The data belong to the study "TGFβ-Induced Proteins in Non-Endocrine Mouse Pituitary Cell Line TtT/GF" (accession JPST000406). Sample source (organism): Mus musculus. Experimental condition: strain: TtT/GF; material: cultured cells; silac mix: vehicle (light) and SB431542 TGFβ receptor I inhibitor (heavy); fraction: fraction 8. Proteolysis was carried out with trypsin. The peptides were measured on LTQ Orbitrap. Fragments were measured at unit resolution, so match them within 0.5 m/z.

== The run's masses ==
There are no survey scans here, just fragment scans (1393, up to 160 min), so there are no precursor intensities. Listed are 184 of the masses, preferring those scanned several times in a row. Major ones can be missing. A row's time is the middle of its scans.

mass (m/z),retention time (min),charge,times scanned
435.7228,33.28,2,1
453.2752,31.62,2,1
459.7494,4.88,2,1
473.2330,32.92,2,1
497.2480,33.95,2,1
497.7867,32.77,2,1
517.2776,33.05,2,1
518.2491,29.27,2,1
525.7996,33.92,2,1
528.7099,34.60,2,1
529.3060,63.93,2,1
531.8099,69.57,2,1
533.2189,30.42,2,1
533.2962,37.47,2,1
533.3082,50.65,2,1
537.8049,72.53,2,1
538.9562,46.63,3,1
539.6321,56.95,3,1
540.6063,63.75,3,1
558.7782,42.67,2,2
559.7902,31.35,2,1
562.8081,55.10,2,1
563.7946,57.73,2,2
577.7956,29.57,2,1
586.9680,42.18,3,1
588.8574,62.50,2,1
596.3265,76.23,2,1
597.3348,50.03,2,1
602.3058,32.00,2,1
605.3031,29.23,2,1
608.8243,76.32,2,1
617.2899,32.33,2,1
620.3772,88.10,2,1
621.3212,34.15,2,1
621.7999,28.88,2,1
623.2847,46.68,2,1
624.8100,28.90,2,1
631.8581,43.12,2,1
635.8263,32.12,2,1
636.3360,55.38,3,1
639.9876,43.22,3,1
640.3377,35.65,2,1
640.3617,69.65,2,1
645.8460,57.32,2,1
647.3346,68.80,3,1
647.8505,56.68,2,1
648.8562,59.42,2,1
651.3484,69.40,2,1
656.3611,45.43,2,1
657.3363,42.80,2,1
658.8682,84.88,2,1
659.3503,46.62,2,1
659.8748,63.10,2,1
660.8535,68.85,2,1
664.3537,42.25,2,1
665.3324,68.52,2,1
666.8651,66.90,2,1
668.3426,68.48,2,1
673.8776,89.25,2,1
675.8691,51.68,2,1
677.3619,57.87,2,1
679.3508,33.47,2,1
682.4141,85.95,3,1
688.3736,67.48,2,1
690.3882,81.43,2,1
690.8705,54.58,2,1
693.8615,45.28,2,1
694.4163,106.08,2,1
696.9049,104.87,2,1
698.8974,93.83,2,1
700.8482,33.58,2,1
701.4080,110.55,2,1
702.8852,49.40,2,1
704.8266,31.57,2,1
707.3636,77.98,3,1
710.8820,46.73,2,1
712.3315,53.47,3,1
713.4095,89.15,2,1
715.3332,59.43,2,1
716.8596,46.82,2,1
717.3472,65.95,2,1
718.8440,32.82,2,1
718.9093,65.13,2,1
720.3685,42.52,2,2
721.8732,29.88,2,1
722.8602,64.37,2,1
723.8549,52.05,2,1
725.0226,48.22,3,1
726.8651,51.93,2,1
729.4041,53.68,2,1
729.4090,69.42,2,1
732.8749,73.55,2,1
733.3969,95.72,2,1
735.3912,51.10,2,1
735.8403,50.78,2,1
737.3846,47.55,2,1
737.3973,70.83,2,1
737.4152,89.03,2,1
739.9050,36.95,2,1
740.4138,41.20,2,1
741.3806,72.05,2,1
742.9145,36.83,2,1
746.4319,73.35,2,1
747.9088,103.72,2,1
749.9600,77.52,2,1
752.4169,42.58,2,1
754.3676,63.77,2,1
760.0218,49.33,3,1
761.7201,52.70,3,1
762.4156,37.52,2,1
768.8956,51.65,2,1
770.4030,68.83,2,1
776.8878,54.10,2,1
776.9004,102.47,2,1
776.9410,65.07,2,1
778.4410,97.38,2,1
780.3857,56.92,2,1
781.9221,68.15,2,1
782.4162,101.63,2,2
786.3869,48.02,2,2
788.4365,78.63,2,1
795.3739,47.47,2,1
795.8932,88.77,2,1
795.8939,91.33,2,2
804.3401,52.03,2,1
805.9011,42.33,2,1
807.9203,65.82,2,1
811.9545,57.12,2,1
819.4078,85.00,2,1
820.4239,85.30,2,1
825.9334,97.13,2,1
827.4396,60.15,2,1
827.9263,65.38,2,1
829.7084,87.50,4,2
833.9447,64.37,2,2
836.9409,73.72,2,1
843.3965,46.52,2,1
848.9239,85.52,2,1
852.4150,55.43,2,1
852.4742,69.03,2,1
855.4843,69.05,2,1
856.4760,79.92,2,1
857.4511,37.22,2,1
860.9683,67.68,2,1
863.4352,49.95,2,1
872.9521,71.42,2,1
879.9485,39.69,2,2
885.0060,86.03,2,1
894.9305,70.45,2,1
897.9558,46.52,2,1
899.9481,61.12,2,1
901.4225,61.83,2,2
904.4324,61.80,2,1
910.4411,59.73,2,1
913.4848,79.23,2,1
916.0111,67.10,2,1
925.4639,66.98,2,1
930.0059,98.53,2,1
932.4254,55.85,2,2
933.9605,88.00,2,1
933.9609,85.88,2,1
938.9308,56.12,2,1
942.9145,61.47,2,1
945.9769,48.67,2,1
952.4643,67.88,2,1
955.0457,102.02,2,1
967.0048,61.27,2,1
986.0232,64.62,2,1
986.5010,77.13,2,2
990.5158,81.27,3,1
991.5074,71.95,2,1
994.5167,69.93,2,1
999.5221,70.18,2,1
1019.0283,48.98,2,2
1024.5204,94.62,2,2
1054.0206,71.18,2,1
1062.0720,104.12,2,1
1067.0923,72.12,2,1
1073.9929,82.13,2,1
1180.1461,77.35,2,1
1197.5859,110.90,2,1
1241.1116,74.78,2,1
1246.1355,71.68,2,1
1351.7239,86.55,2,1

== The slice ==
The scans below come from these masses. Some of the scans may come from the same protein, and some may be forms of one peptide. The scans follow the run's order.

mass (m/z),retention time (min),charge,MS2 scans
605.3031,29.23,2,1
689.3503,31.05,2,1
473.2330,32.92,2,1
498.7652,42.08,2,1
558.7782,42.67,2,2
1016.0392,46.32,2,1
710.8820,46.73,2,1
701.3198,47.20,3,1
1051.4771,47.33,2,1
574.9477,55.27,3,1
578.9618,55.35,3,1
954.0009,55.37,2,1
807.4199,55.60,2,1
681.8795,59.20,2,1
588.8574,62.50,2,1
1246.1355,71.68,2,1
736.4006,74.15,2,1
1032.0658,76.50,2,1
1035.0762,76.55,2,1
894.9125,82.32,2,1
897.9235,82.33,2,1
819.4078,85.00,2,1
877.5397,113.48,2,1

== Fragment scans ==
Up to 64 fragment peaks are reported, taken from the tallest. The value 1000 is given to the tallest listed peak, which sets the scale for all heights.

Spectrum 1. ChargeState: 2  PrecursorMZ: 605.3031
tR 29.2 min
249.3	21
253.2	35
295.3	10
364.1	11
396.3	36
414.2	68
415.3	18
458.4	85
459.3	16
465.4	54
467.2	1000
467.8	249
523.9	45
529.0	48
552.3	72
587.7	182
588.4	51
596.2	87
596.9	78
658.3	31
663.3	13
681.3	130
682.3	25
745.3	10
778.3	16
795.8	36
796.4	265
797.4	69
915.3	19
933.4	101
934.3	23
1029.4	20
Ranking:
1. YLHDESGLNR[Label:13C(6)] (prob. 0.99)
Annotated peaks: a2+ 249.3; b3+ 414.2; b3+ isotope 415.3; b8++ or y8-H2O++ 458.4; y4+ 465.4; y8++ 467.2; y9++ 523.9; y5+ 552.3; precursor-H2O++ 596.2; b5+ 658.3; y6-H2O+ 663.3; y6+ 681.3; y6+ isotope 682.3; b6+ 745.3; y7-H2O+ 778.3; y7+ 796.4; y7+ isotope 797.4; y8+ 933.4; y8+ isotope 934.3

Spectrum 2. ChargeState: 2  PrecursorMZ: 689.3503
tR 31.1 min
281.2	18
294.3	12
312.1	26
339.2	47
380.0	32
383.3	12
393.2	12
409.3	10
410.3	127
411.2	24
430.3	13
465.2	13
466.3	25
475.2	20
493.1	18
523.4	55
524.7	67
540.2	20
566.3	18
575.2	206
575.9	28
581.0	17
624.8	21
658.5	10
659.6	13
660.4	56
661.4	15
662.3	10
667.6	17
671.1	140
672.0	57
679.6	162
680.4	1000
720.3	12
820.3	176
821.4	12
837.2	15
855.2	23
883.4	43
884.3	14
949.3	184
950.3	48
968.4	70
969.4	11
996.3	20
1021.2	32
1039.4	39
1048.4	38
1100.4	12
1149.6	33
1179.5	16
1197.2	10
Ranking:
1. EVTVEC[Carbamidomethyl]HIAGTR[Label:13C(6)] (prob. 0.99)
Annotated peaks: b3-H2O+ 312.1; y3+ 339.2; y4+ 410.3; y8-H2O++ 466.3; y8++ 475.2; y5+ 523.4; y9++ 524.7; y10++ 575.2; y11++ 624.8; y6+ 660.4; y6+ isotope 661.4; precursor-H2O++ 680.4; y7+ 820.3; y7+ isotope 821.4; b7+ 855.2; y8+ 949.3; b8+ 968.4; b8+ isotope 969.4; b9-H2O+ 1021.2; b9+ 1039.4; y9+ 1048.4; y10+ 1149.6

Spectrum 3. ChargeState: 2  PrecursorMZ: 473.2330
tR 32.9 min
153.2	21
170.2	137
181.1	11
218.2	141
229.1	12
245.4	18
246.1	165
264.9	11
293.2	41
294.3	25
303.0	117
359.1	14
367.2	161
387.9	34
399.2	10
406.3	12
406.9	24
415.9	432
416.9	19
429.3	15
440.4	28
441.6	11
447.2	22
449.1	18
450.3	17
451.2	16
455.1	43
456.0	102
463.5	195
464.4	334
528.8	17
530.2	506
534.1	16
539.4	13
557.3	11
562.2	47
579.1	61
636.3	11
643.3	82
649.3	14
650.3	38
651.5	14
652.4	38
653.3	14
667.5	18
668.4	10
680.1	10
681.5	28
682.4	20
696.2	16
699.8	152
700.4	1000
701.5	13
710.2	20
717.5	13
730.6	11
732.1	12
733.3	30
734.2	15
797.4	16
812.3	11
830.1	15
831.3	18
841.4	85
Ranking:
1. NMGLYGER[Label:13C(6)] (prob. 0.99)
Annotated peaks: b2+ 246.1; b3+ 303.0; y3+ 367.2; precursor-H2O++ 464.4; y4+ 530.2; b5-NH3+ 562.2; b5+ 579.1; y5+ 643.3; y6+ 700.4; y6+ isotope 701.5

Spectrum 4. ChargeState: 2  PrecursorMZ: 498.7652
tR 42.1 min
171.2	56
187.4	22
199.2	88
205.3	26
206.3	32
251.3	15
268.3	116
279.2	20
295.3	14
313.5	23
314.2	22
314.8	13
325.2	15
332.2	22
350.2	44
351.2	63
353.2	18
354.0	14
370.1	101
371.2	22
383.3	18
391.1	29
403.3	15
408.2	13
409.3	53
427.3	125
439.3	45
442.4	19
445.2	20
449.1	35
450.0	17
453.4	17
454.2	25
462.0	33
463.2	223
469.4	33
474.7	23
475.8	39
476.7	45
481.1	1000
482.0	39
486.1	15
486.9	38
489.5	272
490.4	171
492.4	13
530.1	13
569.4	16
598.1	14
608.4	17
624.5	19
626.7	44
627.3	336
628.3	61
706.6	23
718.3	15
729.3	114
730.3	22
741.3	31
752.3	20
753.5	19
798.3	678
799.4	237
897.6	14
Ranking:
1. VVGNPFDSR[Label:13C(6)] (prob. 0.99)
Annotated peaks: a2+ 171.2; b2+ 199.2; y2+ 268.3; y5++ 314.2; b4+ 370.1; a5+ 439.3; precursor-H2O++ 489.5; y5+ 627.3; y5+ isotope 628.3; b7+ 729.3; b7+ isotope 730.3; y6+ 741.3; y7+ 798.3

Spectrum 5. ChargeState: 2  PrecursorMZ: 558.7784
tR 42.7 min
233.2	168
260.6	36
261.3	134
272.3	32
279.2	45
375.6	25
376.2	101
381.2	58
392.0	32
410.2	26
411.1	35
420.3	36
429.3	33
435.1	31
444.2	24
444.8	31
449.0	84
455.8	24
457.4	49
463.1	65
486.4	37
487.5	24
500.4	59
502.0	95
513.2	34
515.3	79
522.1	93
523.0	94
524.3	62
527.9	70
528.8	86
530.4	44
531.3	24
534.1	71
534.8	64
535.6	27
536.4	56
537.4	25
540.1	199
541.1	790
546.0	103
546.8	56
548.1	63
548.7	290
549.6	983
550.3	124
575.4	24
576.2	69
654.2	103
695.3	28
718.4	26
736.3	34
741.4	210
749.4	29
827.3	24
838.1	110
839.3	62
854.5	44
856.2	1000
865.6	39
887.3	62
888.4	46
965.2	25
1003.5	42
Ranking:
1. LFDSIC[Carbamidomethyl]NNK[Label:13C(6)] (prob. 0.99)
Annotated peaks: a2+ 233.2; b2+ 261.3; b3+ 376.2; y3+ 381.2; b4+ 463.1; y8++ 502.0; y4+ 541.1; precursor-H2O++ 549.6; b5+ 576.2; y5+ 654.2; b6-H2O+ 718.4; b6+ 736.3; y6+ 741.4; y7+ 856.2; y8+ 1003.5

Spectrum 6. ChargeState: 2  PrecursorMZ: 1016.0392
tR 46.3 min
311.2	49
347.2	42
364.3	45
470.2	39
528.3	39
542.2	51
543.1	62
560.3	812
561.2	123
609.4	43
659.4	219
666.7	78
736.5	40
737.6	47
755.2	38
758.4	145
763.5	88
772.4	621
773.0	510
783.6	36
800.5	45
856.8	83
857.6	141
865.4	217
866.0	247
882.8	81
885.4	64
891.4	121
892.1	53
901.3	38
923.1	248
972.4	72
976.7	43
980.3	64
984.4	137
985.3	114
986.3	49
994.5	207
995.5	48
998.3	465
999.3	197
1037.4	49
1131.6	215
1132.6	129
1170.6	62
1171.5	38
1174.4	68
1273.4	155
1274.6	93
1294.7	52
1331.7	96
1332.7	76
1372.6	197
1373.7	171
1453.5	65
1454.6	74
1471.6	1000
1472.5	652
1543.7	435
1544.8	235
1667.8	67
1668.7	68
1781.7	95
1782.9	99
Ranking:
1. GEDSVPDTVHHVVVPVNPK[Label:13C(6)] (prob. 0.99)
Annotated peaks: y3-NH3+ 347.2; y3+ 364.3; b5-H2O+ 470.2; y5-H2O+ 542.2; y5+ 560.3; y5+ isotope 561.2; y6+ 659.4; b14++ 736.5; y7+ 758.4; y14-H2O++ 763.5; y14++ 772.4; y8+ 857.6; y16++ 865.4; b17++ 891.4; y17++ 923.1; y9+ 994.5; y9+ isotope 995.5; b10+ 1037.4; y10+ 1131.6; y10+ isotope 1132.6; b11+ 1174.4; b12+ 1273.4; b12+ isotope 1274.6; y12+ 1331.7; y12+ isotope 1332.7; b13+ 1372.6; b13+ isotope 1373.7; b14-H2O+ 1453.5; b14+ 1471.6; b14+ isotope 1472.5; y14+ 1543.7; y14+ isotope 1544.8; b16+ 1667.8; b16+ isotope 1668.7; b17+ 1781.7; b17+ isotope 1782.9

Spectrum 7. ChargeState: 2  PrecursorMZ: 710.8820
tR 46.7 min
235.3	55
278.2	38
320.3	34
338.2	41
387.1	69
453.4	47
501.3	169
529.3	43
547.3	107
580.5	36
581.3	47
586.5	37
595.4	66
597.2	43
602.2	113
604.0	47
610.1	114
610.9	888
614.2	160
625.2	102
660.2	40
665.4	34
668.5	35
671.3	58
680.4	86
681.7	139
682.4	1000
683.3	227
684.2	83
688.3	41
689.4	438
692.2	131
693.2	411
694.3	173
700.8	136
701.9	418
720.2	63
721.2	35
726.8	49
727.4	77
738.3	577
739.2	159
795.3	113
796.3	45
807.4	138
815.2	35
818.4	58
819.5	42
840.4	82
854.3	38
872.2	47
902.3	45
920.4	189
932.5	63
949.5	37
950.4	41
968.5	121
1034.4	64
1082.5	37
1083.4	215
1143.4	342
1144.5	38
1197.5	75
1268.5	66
Ranking:
1. AEHDQLLLNYAK[Label:13C(6)] (prob. 0.99)
Annotated peaks: b3+ 338.2; y3+ 387.1; y4+ 501.3; b5+ 581.3; y5-NH3+ 597.2; y10++ 610.9; y5+ 614.2; b6+ 694.3; precursor-H2O++ 701.9; y6+ 727.4; b7+ 807.4; y7+ 840.4; b8+ 920.4; y8+ 968.5; b9+ 1034.4; b10+ 1197.5; b11+ 1268.5

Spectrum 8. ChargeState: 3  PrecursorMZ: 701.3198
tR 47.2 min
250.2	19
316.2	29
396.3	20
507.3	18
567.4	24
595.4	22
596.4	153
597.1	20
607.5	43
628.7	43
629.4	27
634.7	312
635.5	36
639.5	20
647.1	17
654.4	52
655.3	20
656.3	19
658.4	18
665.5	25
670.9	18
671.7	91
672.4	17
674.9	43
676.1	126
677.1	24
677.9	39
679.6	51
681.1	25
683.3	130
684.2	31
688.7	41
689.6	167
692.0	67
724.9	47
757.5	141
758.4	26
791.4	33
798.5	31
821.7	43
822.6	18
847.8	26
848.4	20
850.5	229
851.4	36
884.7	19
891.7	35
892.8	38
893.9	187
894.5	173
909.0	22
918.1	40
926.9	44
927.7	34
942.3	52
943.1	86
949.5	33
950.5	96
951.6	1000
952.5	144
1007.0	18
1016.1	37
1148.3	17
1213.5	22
Ranking:
1. AEDSGEYHC[Carbamidomethyl]VYHFVSAPK[Label:13C(6)] (prob. 0.99)
Annotated peaks: y2+ 250.2; b3+ 316.2; y15+++ 596.4; y10++ 607.5; y16+++ 634.7; y6+ 654.4; y6+ isotope 655.3; y17-H2O+++ 671.7; y11++ 676.1; b12++ 724.9; y12++ 757.5; y7+ 791.4; b13++ 798.5; b14++ 847.8; y14++ 850.5; y15++ 893.9; b16++ 926.9; y16++ 951.6; y17++ 1016.1; y10+ 1213.5

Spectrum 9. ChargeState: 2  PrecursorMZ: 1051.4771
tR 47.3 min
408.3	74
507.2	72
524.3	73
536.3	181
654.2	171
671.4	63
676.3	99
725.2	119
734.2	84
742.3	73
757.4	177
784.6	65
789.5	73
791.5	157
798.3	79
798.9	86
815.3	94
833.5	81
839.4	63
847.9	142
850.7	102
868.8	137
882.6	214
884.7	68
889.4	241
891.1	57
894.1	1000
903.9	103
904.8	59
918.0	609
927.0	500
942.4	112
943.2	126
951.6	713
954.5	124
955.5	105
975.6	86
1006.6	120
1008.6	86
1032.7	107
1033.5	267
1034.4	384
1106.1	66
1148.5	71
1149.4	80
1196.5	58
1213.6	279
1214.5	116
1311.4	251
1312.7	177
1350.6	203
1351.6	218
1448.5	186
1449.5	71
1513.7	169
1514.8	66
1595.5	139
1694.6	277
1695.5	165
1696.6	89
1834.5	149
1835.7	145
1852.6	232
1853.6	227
The same neutral mass as scan 8, in a different charge state and at about the same time. Recurring here: scan 8's y6+, y7+, y10+, y11++, y12++, y14++, y15++ and y16++.
Ranking:
1. AEDSGEYHC[Carbamidomethyl]VYHFVSAPK[Label:13C(6)] (prob. 0.99)
Annotated peaks: y4+ 408.3; y5+ 507.2; y6+ 654.2; y11++ 676.3; b7-H2O+ 734.2; y12++ 757.4; y7+ 791.5; b13++ 798.3; b14++ 847.9; y14++ 850.7; b8+ 889.4; y15++ 894.1; b16-H2O++ 918.0; b16++ 927.0; y16-H2O++ 942.4; y16++ 951.6; y8+ 954.5; b10+ 1148.5; y10-NH3+ 1196.5; y10+ 1213.6; y10+ isotope 1214.5; b11+ 1311.4; y11+ 1350.6; b12+ 1448.5; b12+ isotope 1449.5; y12+ 1513.7; y12+ isotope 1514.8; b13+ 1595.5; b14+ 1694.6; b14+ isotope 1695.5; b16+ 1852.6; b16+ isotope 1853.6

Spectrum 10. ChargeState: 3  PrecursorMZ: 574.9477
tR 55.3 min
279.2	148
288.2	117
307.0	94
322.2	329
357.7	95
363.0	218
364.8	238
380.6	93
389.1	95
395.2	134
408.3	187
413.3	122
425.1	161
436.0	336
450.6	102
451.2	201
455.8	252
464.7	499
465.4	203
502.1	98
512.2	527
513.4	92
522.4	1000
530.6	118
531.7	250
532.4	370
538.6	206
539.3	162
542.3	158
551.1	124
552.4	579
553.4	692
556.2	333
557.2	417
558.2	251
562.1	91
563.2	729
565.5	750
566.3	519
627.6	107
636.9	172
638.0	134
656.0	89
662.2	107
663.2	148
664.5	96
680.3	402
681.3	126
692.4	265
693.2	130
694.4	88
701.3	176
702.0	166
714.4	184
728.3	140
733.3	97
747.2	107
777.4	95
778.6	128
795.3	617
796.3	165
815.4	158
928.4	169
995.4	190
Ranking:
1. KEHFWSIDQTEFR (prob. 0.99)
Annotated peaks: y2+ 322.2; b5++ 364.8; b3+ 395.2; b6++ 408.3; y3+ 451.2; b7++ 464.7; b8++ 522.4; y12+++ 532.4; b4+ 542.3; y4+ 552.4; b10++ 636.9; y5+ 680.3; y5+ isotope 681.3; b11++ 701.3; b5+ 728.3; y11++ 733.3; y6+ 795.3; y6+ isotope 796.3; b6+ 815.4; b7+ 928.4; y8+ 995.4

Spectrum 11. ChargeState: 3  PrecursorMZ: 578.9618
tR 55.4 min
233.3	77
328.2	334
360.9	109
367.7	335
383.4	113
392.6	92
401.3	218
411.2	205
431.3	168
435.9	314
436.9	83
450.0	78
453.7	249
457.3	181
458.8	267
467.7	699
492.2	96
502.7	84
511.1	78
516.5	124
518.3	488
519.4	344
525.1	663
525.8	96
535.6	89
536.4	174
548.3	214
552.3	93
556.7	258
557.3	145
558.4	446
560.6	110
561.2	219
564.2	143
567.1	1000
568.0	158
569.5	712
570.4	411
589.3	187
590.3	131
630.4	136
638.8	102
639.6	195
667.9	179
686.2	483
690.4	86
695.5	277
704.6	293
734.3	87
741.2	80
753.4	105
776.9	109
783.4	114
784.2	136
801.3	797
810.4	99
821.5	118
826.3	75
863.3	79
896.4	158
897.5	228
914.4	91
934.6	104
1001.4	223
Ranking:
1. K[Label:13C(6)]EHFWSIDQTEFR[Label:13C(6)] (prob. 0.99)
Annotated peaks: y2+ 328.2; b5++ 367.7; b3+ or y6++ 401.3; b6++ 411.2; y3+ 457.3; b7++ 467.7; b8++ 525.1; b4+ 548.3; y4+ 558.4; b9++ 589.3; y10++ 667.9; y5+ 686.2; b11++ 704.6; b5+ 734.3; y6+ or y12++ 801.3; b6+ 821.5; y7+ 914.4; b7+ 934.6; y8+ 1001.4

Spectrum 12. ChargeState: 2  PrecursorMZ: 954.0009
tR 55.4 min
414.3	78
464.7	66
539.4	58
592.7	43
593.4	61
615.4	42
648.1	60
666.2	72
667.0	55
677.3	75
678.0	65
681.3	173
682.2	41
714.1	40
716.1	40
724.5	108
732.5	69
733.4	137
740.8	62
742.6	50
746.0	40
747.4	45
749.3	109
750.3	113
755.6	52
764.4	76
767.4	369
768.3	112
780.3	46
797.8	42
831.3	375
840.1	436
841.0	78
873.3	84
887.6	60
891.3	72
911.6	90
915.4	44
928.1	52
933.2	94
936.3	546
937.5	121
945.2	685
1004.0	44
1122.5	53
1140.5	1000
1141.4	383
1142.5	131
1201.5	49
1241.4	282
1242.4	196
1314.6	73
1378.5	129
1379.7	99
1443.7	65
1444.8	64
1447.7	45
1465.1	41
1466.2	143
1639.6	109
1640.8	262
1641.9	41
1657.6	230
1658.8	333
Ranking:
1. LDNVSHTPSSYIETLPK[Label:13C(6)] (prob. 0.99)
Annotated peaks: y5+ 593.4; b6-H2O+ 648.1; b6+ 666.2; y13++ 733.4; b7-H2O+ 749.3; b7-NH3+ 750.3; b7+ 767.4; b7+ isotope 768.3; y15++ 840.1; b9-H2O+ 933.2; precursor-H2O++ 945.2; y10-H2O+ 1122.5; y10+ 1140.5; y10+ isotope 1141.4; b11+ 1201.5; y11+ 1241.4; y11+ isotope 1242.4; b12+ 1314.6; y12+ 1378.5; y12+ isotope 1379.7; b13+ 1443.7; b13+ isotope 1444.8; y13-H2O+ 1447.7; b15-H2O+ 1639.6; b15-NH3+ 1640.8; b15-NH3+ isotope 1641.9; b15+ 1657.6

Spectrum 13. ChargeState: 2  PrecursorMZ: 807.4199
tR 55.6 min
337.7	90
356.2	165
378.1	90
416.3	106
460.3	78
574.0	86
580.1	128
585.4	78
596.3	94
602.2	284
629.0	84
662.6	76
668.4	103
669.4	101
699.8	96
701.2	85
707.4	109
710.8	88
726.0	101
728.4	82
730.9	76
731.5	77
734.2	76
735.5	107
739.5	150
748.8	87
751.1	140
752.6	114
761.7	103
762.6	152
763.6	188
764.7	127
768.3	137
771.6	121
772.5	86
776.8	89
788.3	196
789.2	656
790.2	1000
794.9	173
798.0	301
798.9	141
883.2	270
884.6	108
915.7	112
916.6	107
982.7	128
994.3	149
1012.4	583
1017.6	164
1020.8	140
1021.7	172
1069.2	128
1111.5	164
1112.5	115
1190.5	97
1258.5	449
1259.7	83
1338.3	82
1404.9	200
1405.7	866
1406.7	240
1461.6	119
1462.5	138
Ranking:
1. AHFFVEDATTASALK[Label:13C(6)] (prob. 0.99)
Annotated peaks: b3+ 356.2; y6+ 596.3; b5+ 602.2; y8+ 768.3; precursor-H2O++ 798.0; y9+ 883.2; y10+ 1012.4; y11+ 1111.5; y11+ isotope 1112.5; b11+ 1190.5; y12+ 1258.5; y13+ 1405.7; y13+ isotope 1406.7; b14+ 1461.6

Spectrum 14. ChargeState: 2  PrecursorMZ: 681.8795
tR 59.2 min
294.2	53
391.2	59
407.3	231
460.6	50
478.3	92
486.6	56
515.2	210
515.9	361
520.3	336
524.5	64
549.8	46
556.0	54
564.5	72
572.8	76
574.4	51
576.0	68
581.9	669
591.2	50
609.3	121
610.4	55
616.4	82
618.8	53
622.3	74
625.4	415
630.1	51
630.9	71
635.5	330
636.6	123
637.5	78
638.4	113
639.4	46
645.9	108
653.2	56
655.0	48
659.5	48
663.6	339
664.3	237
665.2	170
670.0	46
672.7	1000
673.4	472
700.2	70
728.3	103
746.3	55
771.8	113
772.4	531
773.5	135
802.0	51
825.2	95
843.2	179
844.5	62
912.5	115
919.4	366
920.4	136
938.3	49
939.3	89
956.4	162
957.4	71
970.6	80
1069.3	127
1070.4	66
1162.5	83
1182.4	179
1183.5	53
Ranking:
1. LSDQFHDILIR[Label:13C(6)] (prob. 0.99)
Annotated peaks: y2+ 294.2; y3+ 407.3; y8-H2O++ 515.2; y4+ 520.3; y9++ 581.9; b5+ 591.2; y10-H2O++ 616.4; y10++ 625.4; y5+ 635.5; y5+ isotope 636.6; precursor-H2O++ 672.7; b6+ 728.3; y6+ 772.4; y6+ isotope 773.5; b7-H2O+ 825.2; b7+ 843.2; y7+ 919.4; y7+ isotope 920.4; b8-H2O+ 938.3; b8-NH3+ 939.3; b8+ 956.4; b8+ isotope 957.4; b9+ 1069.3; b9+ isotope 1070.4; y9+ 1162.5; b10+ 1182.4; b10+ isotope 1183.5

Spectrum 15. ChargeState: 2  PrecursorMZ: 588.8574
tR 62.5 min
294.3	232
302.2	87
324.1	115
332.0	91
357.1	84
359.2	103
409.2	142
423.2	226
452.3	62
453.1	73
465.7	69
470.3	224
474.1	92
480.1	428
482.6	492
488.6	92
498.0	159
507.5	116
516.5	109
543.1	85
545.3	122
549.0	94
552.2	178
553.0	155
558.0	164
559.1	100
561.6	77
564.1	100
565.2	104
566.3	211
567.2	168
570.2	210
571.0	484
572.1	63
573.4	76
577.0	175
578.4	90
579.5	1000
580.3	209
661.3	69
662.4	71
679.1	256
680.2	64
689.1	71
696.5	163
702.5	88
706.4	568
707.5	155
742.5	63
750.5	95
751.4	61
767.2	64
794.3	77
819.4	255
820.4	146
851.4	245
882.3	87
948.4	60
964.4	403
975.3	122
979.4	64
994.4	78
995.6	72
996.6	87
Ranking:
1. LVLGDNSLAIR[Label:13C(6)] (prob. 0.99)
Annotated peaks: y2+ 294.3; b5-H2O+ 480.1; y9++ 482.6; y5+ 565.2; precursor-H2O++ 579.5; y6-H2O+ 661.3; y6-NH3+ 662.4; y6+ 679.1; y6+ isotope 680.2; y8+ 851.4; y9+ 964.4; b10-NH3+ 979.4; b10+ 996.6

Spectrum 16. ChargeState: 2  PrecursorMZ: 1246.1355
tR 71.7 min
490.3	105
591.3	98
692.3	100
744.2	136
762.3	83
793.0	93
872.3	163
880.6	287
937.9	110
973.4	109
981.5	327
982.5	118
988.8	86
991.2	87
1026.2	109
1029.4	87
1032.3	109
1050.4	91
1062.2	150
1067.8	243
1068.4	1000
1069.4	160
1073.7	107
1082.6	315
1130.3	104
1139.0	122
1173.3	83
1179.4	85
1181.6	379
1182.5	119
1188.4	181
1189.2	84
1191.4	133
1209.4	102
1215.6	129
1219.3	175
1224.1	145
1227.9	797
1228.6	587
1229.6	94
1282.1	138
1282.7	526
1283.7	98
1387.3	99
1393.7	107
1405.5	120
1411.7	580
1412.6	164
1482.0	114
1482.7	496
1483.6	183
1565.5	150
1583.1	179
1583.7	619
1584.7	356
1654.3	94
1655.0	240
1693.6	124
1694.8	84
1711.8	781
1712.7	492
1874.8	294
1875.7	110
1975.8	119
Ranking:
1. DVLTSTYGATAETLSTSTTTHVTK[Label:13C(6)] (prob. 0.99)
Annotated peaks: y4+ 490.3; y5+ 591.3; y6+ 692.3; b7-H2O+ 762.3; y18++ 937.9; y9+ 981.5; y9+ isotope 982.5; y10-H2O+ 1050.4; y10+ 1068.4; y10+ isotope 1069.4; y21-H2O++ 1073.7; y21++ 1082.6; y22++ 1139.0; y11+ 1181.6; y11+ isotope 1182.5; b12+ 1209.4; y12+ 1282.7; y12+ isotope 1283.7; y13-H2O+ 1393.7; y13+ 1411.7; y13+ isotope 1412.6; y14+ 1482.7; y14+ isotope 1483.6; y15+ 1583.7; y15+ isotope 1584.7; y17+ 1711.8; y17+ isotope 1712.7; y18+ 1874.8; y18+ isotope 1875.7; y19+ 1975.8

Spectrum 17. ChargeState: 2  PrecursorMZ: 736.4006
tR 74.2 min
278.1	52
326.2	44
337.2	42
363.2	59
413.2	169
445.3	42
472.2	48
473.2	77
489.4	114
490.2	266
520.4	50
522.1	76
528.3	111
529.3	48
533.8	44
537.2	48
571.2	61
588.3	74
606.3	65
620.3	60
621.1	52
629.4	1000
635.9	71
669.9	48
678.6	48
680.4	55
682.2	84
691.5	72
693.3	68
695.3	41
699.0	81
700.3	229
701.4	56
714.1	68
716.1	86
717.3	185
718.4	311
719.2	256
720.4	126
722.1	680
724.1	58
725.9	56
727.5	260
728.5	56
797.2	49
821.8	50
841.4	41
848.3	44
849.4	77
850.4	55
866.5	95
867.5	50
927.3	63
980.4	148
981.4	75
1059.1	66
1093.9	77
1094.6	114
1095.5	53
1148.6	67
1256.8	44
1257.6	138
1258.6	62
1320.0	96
Ranking:
1. TLYNNQPIDFLK[Label:13C(6)] (prob. 0.99)
Annotated peaks: y3+ 413.2; y4+ 528.3; y4+ isotope 529.3; b5-H2O+ 588.3; b5+ 606.3; y10++ 629.4; b6-NH3+ 717.3; precursor-H2O++ 727.5; y7-NH3+ 849.4; y7+ 866.5; y7+ isotope 867.5; y8+ 980.4; y8+ isotope 981.4; y9+ 1094.6; y9+ isotope 1095.5; y10+ 1257.6; y10+ isotope 1258.6

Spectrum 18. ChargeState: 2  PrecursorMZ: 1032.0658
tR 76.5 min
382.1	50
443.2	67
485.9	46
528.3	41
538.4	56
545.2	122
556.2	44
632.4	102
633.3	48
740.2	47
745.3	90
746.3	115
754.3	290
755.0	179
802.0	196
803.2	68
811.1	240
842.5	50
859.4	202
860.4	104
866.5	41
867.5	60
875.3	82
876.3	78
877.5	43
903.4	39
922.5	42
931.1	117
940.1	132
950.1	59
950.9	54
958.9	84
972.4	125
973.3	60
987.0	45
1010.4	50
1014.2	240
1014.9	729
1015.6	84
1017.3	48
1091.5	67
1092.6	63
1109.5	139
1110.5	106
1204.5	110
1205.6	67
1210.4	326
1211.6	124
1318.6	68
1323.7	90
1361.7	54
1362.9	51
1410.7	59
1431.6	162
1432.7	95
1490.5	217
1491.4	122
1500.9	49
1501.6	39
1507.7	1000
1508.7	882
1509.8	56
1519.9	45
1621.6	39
Ranking:
1. LAEELPSLTHLNLSGNNLK (prob. 0.99)
Annotated peaks: b4+ 443.2; y5+ 545.2; b5+ 556.2; y6+ 632.4; y6+ isotope 633.3; b7+ 740.2; y7+ 745.3; y14++ 754.3; y15-H2O++ 802.0; y15++ 811.1; y8+ 859.4; y8+ isotope 860.4; y16-H2O++ 866.5; y16++ 875.3; y17-H2O++ 931.1; y17++ 940.1; b18++ 958.9; y9+ 972.4; y9+ isotope 973.3; y10+ 1109.5; y10+ isotope 1110.5; b11+ 1204.5; b11+ isotope 1205.6; y11+ 1210.4; b12+ 1318.6; y12+ 1323.7; y13+ 1410.7; b13+ 1431.6; b13+ isotope 1432.7; b14-NH3+ 1501.6; y14+ 1507.7; y14+ isotope 1508.7

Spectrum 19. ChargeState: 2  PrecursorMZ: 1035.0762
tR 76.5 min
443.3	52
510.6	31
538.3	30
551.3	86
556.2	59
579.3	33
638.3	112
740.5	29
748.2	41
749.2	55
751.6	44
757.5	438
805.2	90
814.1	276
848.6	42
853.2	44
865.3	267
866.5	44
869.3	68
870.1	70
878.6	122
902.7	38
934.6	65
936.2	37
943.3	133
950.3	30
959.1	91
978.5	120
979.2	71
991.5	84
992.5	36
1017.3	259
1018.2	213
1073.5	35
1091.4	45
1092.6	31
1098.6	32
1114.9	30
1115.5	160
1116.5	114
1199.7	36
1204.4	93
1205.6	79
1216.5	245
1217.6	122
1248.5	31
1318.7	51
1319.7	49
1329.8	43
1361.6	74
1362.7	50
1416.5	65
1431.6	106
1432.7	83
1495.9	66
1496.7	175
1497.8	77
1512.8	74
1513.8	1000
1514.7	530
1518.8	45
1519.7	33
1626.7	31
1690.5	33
Relative to scan 18, this peptide measures about 6.02 Da heavier. Shared peaks include that scan's b4+, b5+, b11+, b12+, b13+ and b18++. Shifted by that mass: scan 18's y5+ to 551.3, y6+ to 638.3, y8+ to 865.3, y9+ to 978.5, y10+ to 1115.5.
Ranking:
1. LAEELPSLTHLNLSGNNLK[Label:13C(6)] (prob. 0.99)
Annotated peaks: b4+ 443.3; b5-H2O+ 538.3; y5+ 551.3; b5+ 556.2; y6+ 638.3; y14++ 757.5; y15++ 814.1; b8+ 853.2; y8+ 865.3; y16++ 878.6; y17++ 943.3; b18++ 959.1; y9+ 978.5; b10-H2O+ 1073.5; b10+ 1091.4; b10+ isotope 1092.6; y10-NH3+ 1098.6; y10+ 1115.5; y10+ isotope 1116.5; b11+ 1204.4; b11+ isotope 1205.6; y11+ 1216.5; y11+ isotope 1217.6; b12+ 1318.7; b12+ isotope 1319.7; y12+ 1329.8; b13+ 1431.6; b13+ isotope 1432.7; y14-H2O+ 1495.9; y14-NH3+ 1496.7; y14-NH3+ isotope 1497.8; y14+ 1513.8; y14+ isotope 1514.7; b14+ 1518.8; b14+ isotope 1519.7; y15+ 1626.7

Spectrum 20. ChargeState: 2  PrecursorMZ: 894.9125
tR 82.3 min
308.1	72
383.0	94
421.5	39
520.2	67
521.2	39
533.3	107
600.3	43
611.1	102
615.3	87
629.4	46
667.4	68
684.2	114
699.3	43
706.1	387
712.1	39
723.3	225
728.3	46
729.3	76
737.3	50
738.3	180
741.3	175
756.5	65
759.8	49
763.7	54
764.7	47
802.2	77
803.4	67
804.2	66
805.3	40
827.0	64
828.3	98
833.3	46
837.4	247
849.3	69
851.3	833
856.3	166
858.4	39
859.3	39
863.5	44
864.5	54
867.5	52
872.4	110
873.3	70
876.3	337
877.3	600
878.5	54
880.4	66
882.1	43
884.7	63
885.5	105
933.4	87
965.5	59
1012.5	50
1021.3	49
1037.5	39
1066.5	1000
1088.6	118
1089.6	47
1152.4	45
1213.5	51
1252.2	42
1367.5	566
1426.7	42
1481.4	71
Ranking:
1. FC[Carbamidomethyl]NPGFPIGC[Carbamidomethyl]YITDK (prob. 0.90)
Annotated peaks: b2+ 308.1; y12++ 684.2; b6-NH3+ 706.1; b6+ 723.3; y13++ 741.3; y7+ 856.3; b8+ 933.4; y9+ 1066.5; y10+ 1213.5; y12+ 1367.5; b12+ 1426.7

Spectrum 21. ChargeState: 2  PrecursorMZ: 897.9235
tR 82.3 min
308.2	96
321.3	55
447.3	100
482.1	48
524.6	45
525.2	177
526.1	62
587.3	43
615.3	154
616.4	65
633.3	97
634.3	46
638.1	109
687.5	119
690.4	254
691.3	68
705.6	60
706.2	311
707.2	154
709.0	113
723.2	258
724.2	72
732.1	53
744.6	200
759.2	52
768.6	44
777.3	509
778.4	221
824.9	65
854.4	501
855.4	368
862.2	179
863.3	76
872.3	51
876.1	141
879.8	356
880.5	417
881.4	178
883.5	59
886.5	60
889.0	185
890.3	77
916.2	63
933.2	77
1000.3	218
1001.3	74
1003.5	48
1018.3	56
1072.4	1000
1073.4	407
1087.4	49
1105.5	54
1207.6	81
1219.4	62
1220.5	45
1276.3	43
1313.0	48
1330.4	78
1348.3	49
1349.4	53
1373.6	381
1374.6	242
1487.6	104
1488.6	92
Compared with scan 20, this peptide measures about 6.02 Da heavier. Shared peaks include that scan's b2+, b6+ and b8+. Shifted by that mass, divided by the ion's charge: that scan's y7+ to 862.2, y9+ to 1072.4, y10+ to 1219.4, y12+ to 1373.6, y12++ to 687.5.
Ranking:
1. FC[Carbamidomethyl]NPGFPIGC[Carbamidomethyl]YITDK[Label:13C(6)] (prob. 0.99)
Annotated peaks: b2+ 308.2; y4+ 482.1; y12++ 687.5; b6-NH3+ 706.2; b6-NH3+ isotope 707.2; b6+ 723.2; b6+ isotope 724.2; y13++ 744.6; y7+ 862.2; y7+ isotope 863.3; precursor-H2O++ 889.0; b8-NH3+ 916.2; b8+ 933.2; y9+ 1072.4; y9+ isotope 1073.4; y10+ 1219.4; y10+ isotope 1220.5; y12+ 1373.6; y12+ isotope 1374.6; y13+ 1487.6; y13+ isotope 1488.6

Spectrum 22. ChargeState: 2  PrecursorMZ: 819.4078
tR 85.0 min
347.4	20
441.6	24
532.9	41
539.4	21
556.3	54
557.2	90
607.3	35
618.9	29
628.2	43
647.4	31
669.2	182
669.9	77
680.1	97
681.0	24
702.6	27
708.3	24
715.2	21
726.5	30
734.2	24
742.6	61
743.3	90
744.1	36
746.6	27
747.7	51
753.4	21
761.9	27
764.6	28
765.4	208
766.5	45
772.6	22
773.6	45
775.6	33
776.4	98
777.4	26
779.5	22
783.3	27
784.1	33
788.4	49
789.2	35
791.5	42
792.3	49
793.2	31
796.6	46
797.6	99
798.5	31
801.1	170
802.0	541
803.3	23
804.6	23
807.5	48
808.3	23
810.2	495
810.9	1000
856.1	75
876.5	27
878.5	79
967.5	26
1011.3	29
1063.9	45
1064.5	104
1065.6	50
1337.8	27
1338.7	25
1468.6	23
Ranking:
1. QGDTGDWIGTFLGHK[Label:13C(6)] (prob. 0.99)
Annotated peaks: y9++ 532.9; b6-NH3+ 557.2; y5+ 607.3; y11++ 618.9; y12++ 669.2; y6+ 708.3; b7-NH3+ or b14++ 743.3; y7+ 765.4; y7+ isotope 766.5; precursor-H2O++ 810.2; y8+ 878.5; y9+ 1064.5; y9+ isotope 1065.6; b14-NH3+ 1468.6

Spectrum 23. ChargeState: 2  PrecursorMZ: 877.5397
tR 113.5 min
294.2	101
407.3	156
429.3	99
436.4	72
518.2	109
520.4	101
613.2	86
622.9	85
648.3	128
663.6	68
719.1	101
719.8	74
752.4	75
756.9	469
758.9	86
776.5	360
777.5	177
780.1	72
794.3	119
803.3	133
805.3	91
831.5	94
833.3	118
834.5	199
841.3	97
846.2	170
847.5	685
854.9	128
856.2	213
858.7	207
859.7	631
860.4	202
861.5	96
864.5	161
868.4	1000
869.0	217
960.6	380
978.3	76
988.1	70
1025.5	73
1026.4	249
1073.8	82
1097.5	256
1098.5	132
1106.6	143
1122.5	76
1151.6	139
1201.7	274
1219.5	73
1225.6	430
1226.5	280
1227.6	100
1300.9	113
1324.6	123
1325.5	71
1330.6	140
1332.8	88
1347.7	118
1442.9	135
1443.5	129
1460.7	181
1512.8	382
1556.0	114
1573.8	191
Ranking:
1. QLPDVQLLAQQLLLR[Label:13C(6)] (prob. 0.99)
Annotated peaks: y2+ 294.2; y3+ 407.3; y4+ 520.4; y5+ 648.3; y13++ 756.9; y6+ 776.5; y6+ isotope 777.5; b7+ 794.3; y7+ 847.5; precursor-H2O++ 868.4; y8+ 960.6; y9+ 1073.8; b10+ 1106.6; y10+ 1201.7; y11+ 1300.9; b12+ 1347.7; b13+ 1460.7; y13+ 1512.8; b14+ 1573.8

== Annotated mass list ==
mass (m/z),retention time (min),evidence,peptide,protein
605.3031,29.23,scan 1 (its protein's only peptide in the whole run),YLHDESGLNR[Label:13C(6)],Septin2 (rests on one peptide)
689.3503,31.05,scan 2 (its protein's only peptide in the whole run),EVTVEC[Carbamidomethyl]HIAGTR[Label:13C(6)],Atp1b3 (rests on one peptide)
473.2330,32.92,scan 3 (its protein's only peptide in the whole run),NMGLYGER[Label:13C(6)],Got2 (rests on one peptide)
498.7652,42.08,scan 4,VVGNPFDSR[Label:13C(6)],Aldh2
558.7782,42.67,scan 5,LFDSIC[Carbamidomethyl]NNK[Label:13C(6)],Gnai2 (or a close relative)
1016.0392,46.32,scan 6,GEDSVPDTVHHVVVPVNPK[Label:13C(6)],Ddx1
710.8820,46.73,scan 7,AEHDQLLLNYAK[Label:13C(6)],Lmnb1
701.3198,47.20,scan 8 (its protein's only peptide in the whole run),AEDSGEYHC[Carbamidomethyl]VYHFVSAPK[Label:13C(6)],Nptn (rests on one peptide)
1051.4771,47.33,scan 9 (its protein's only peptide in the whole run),AEDSGEYHC[Carbamidomethyl]VYHFVSAPK[Label:13C(6)],Nptn (rests on one peptide)
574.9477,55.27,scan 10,KEHFWSIDQTEFR,Myof
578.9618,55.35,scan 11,K[Label:13C(6)]EHFWSIDQTEFR[Label:13C(6)],Myof
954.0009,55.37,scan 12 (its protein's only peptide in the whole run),LDNVSHTPSSYIETLPK[Label:13C(6)],Nap1l4 (rests on one peptide)
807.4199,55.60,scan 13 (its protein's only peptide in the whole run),AHFFVEDATTASALK[Label:13C(6)],Nxf1 (rests on one peptide)
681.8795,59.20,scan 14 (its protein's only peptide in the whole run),LSDQFHDILIR[Label:13C(6)],Pdcd6 (rests on one peptide)
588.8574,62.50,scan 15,LVLGDNSLAIR[Label:13C(6)],Got1
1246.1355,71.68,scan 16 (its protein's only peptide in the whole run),DVLTSTYGATAETLSTSTTTHVTK[Label:13C(6)],Epb41l1 (rests on one peptide)
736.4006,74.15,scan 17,TLYNNQPIDFLK[Label:13C(6)],Blmh
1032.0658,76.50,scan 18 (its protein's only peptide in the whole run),LAEELPSLTHLNLSGNNLK,Anp32b (rests on one peptide)
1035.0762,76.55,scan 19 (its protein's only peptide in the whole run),LAEELPSLTHLNLSGNNLK[Label:13C(6)],Anp32b (rests on one peptide)
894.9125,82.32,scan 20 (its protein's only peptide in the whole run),FC[Carbamidomethyl]NPGFPIGC[Carbamidomethyl]YITDK,Tm9sf2 (rests on one peptide)
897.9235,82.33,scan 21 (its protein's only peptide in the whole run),FC[Carbamidomethyl]NPGFPIGC[Carbamidomethyl]YITDK[Label:13C(6)],Tm9sf2 (rests on one peptide)
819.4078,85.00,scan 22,QGDTGDWIGTFLGHK[Label:13C(6)],Strap
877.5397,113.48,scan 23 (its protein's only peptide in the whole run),QLPDVQLLAQQLLLR[Label:13C(6)],Ptgs1 (rests on one peptide)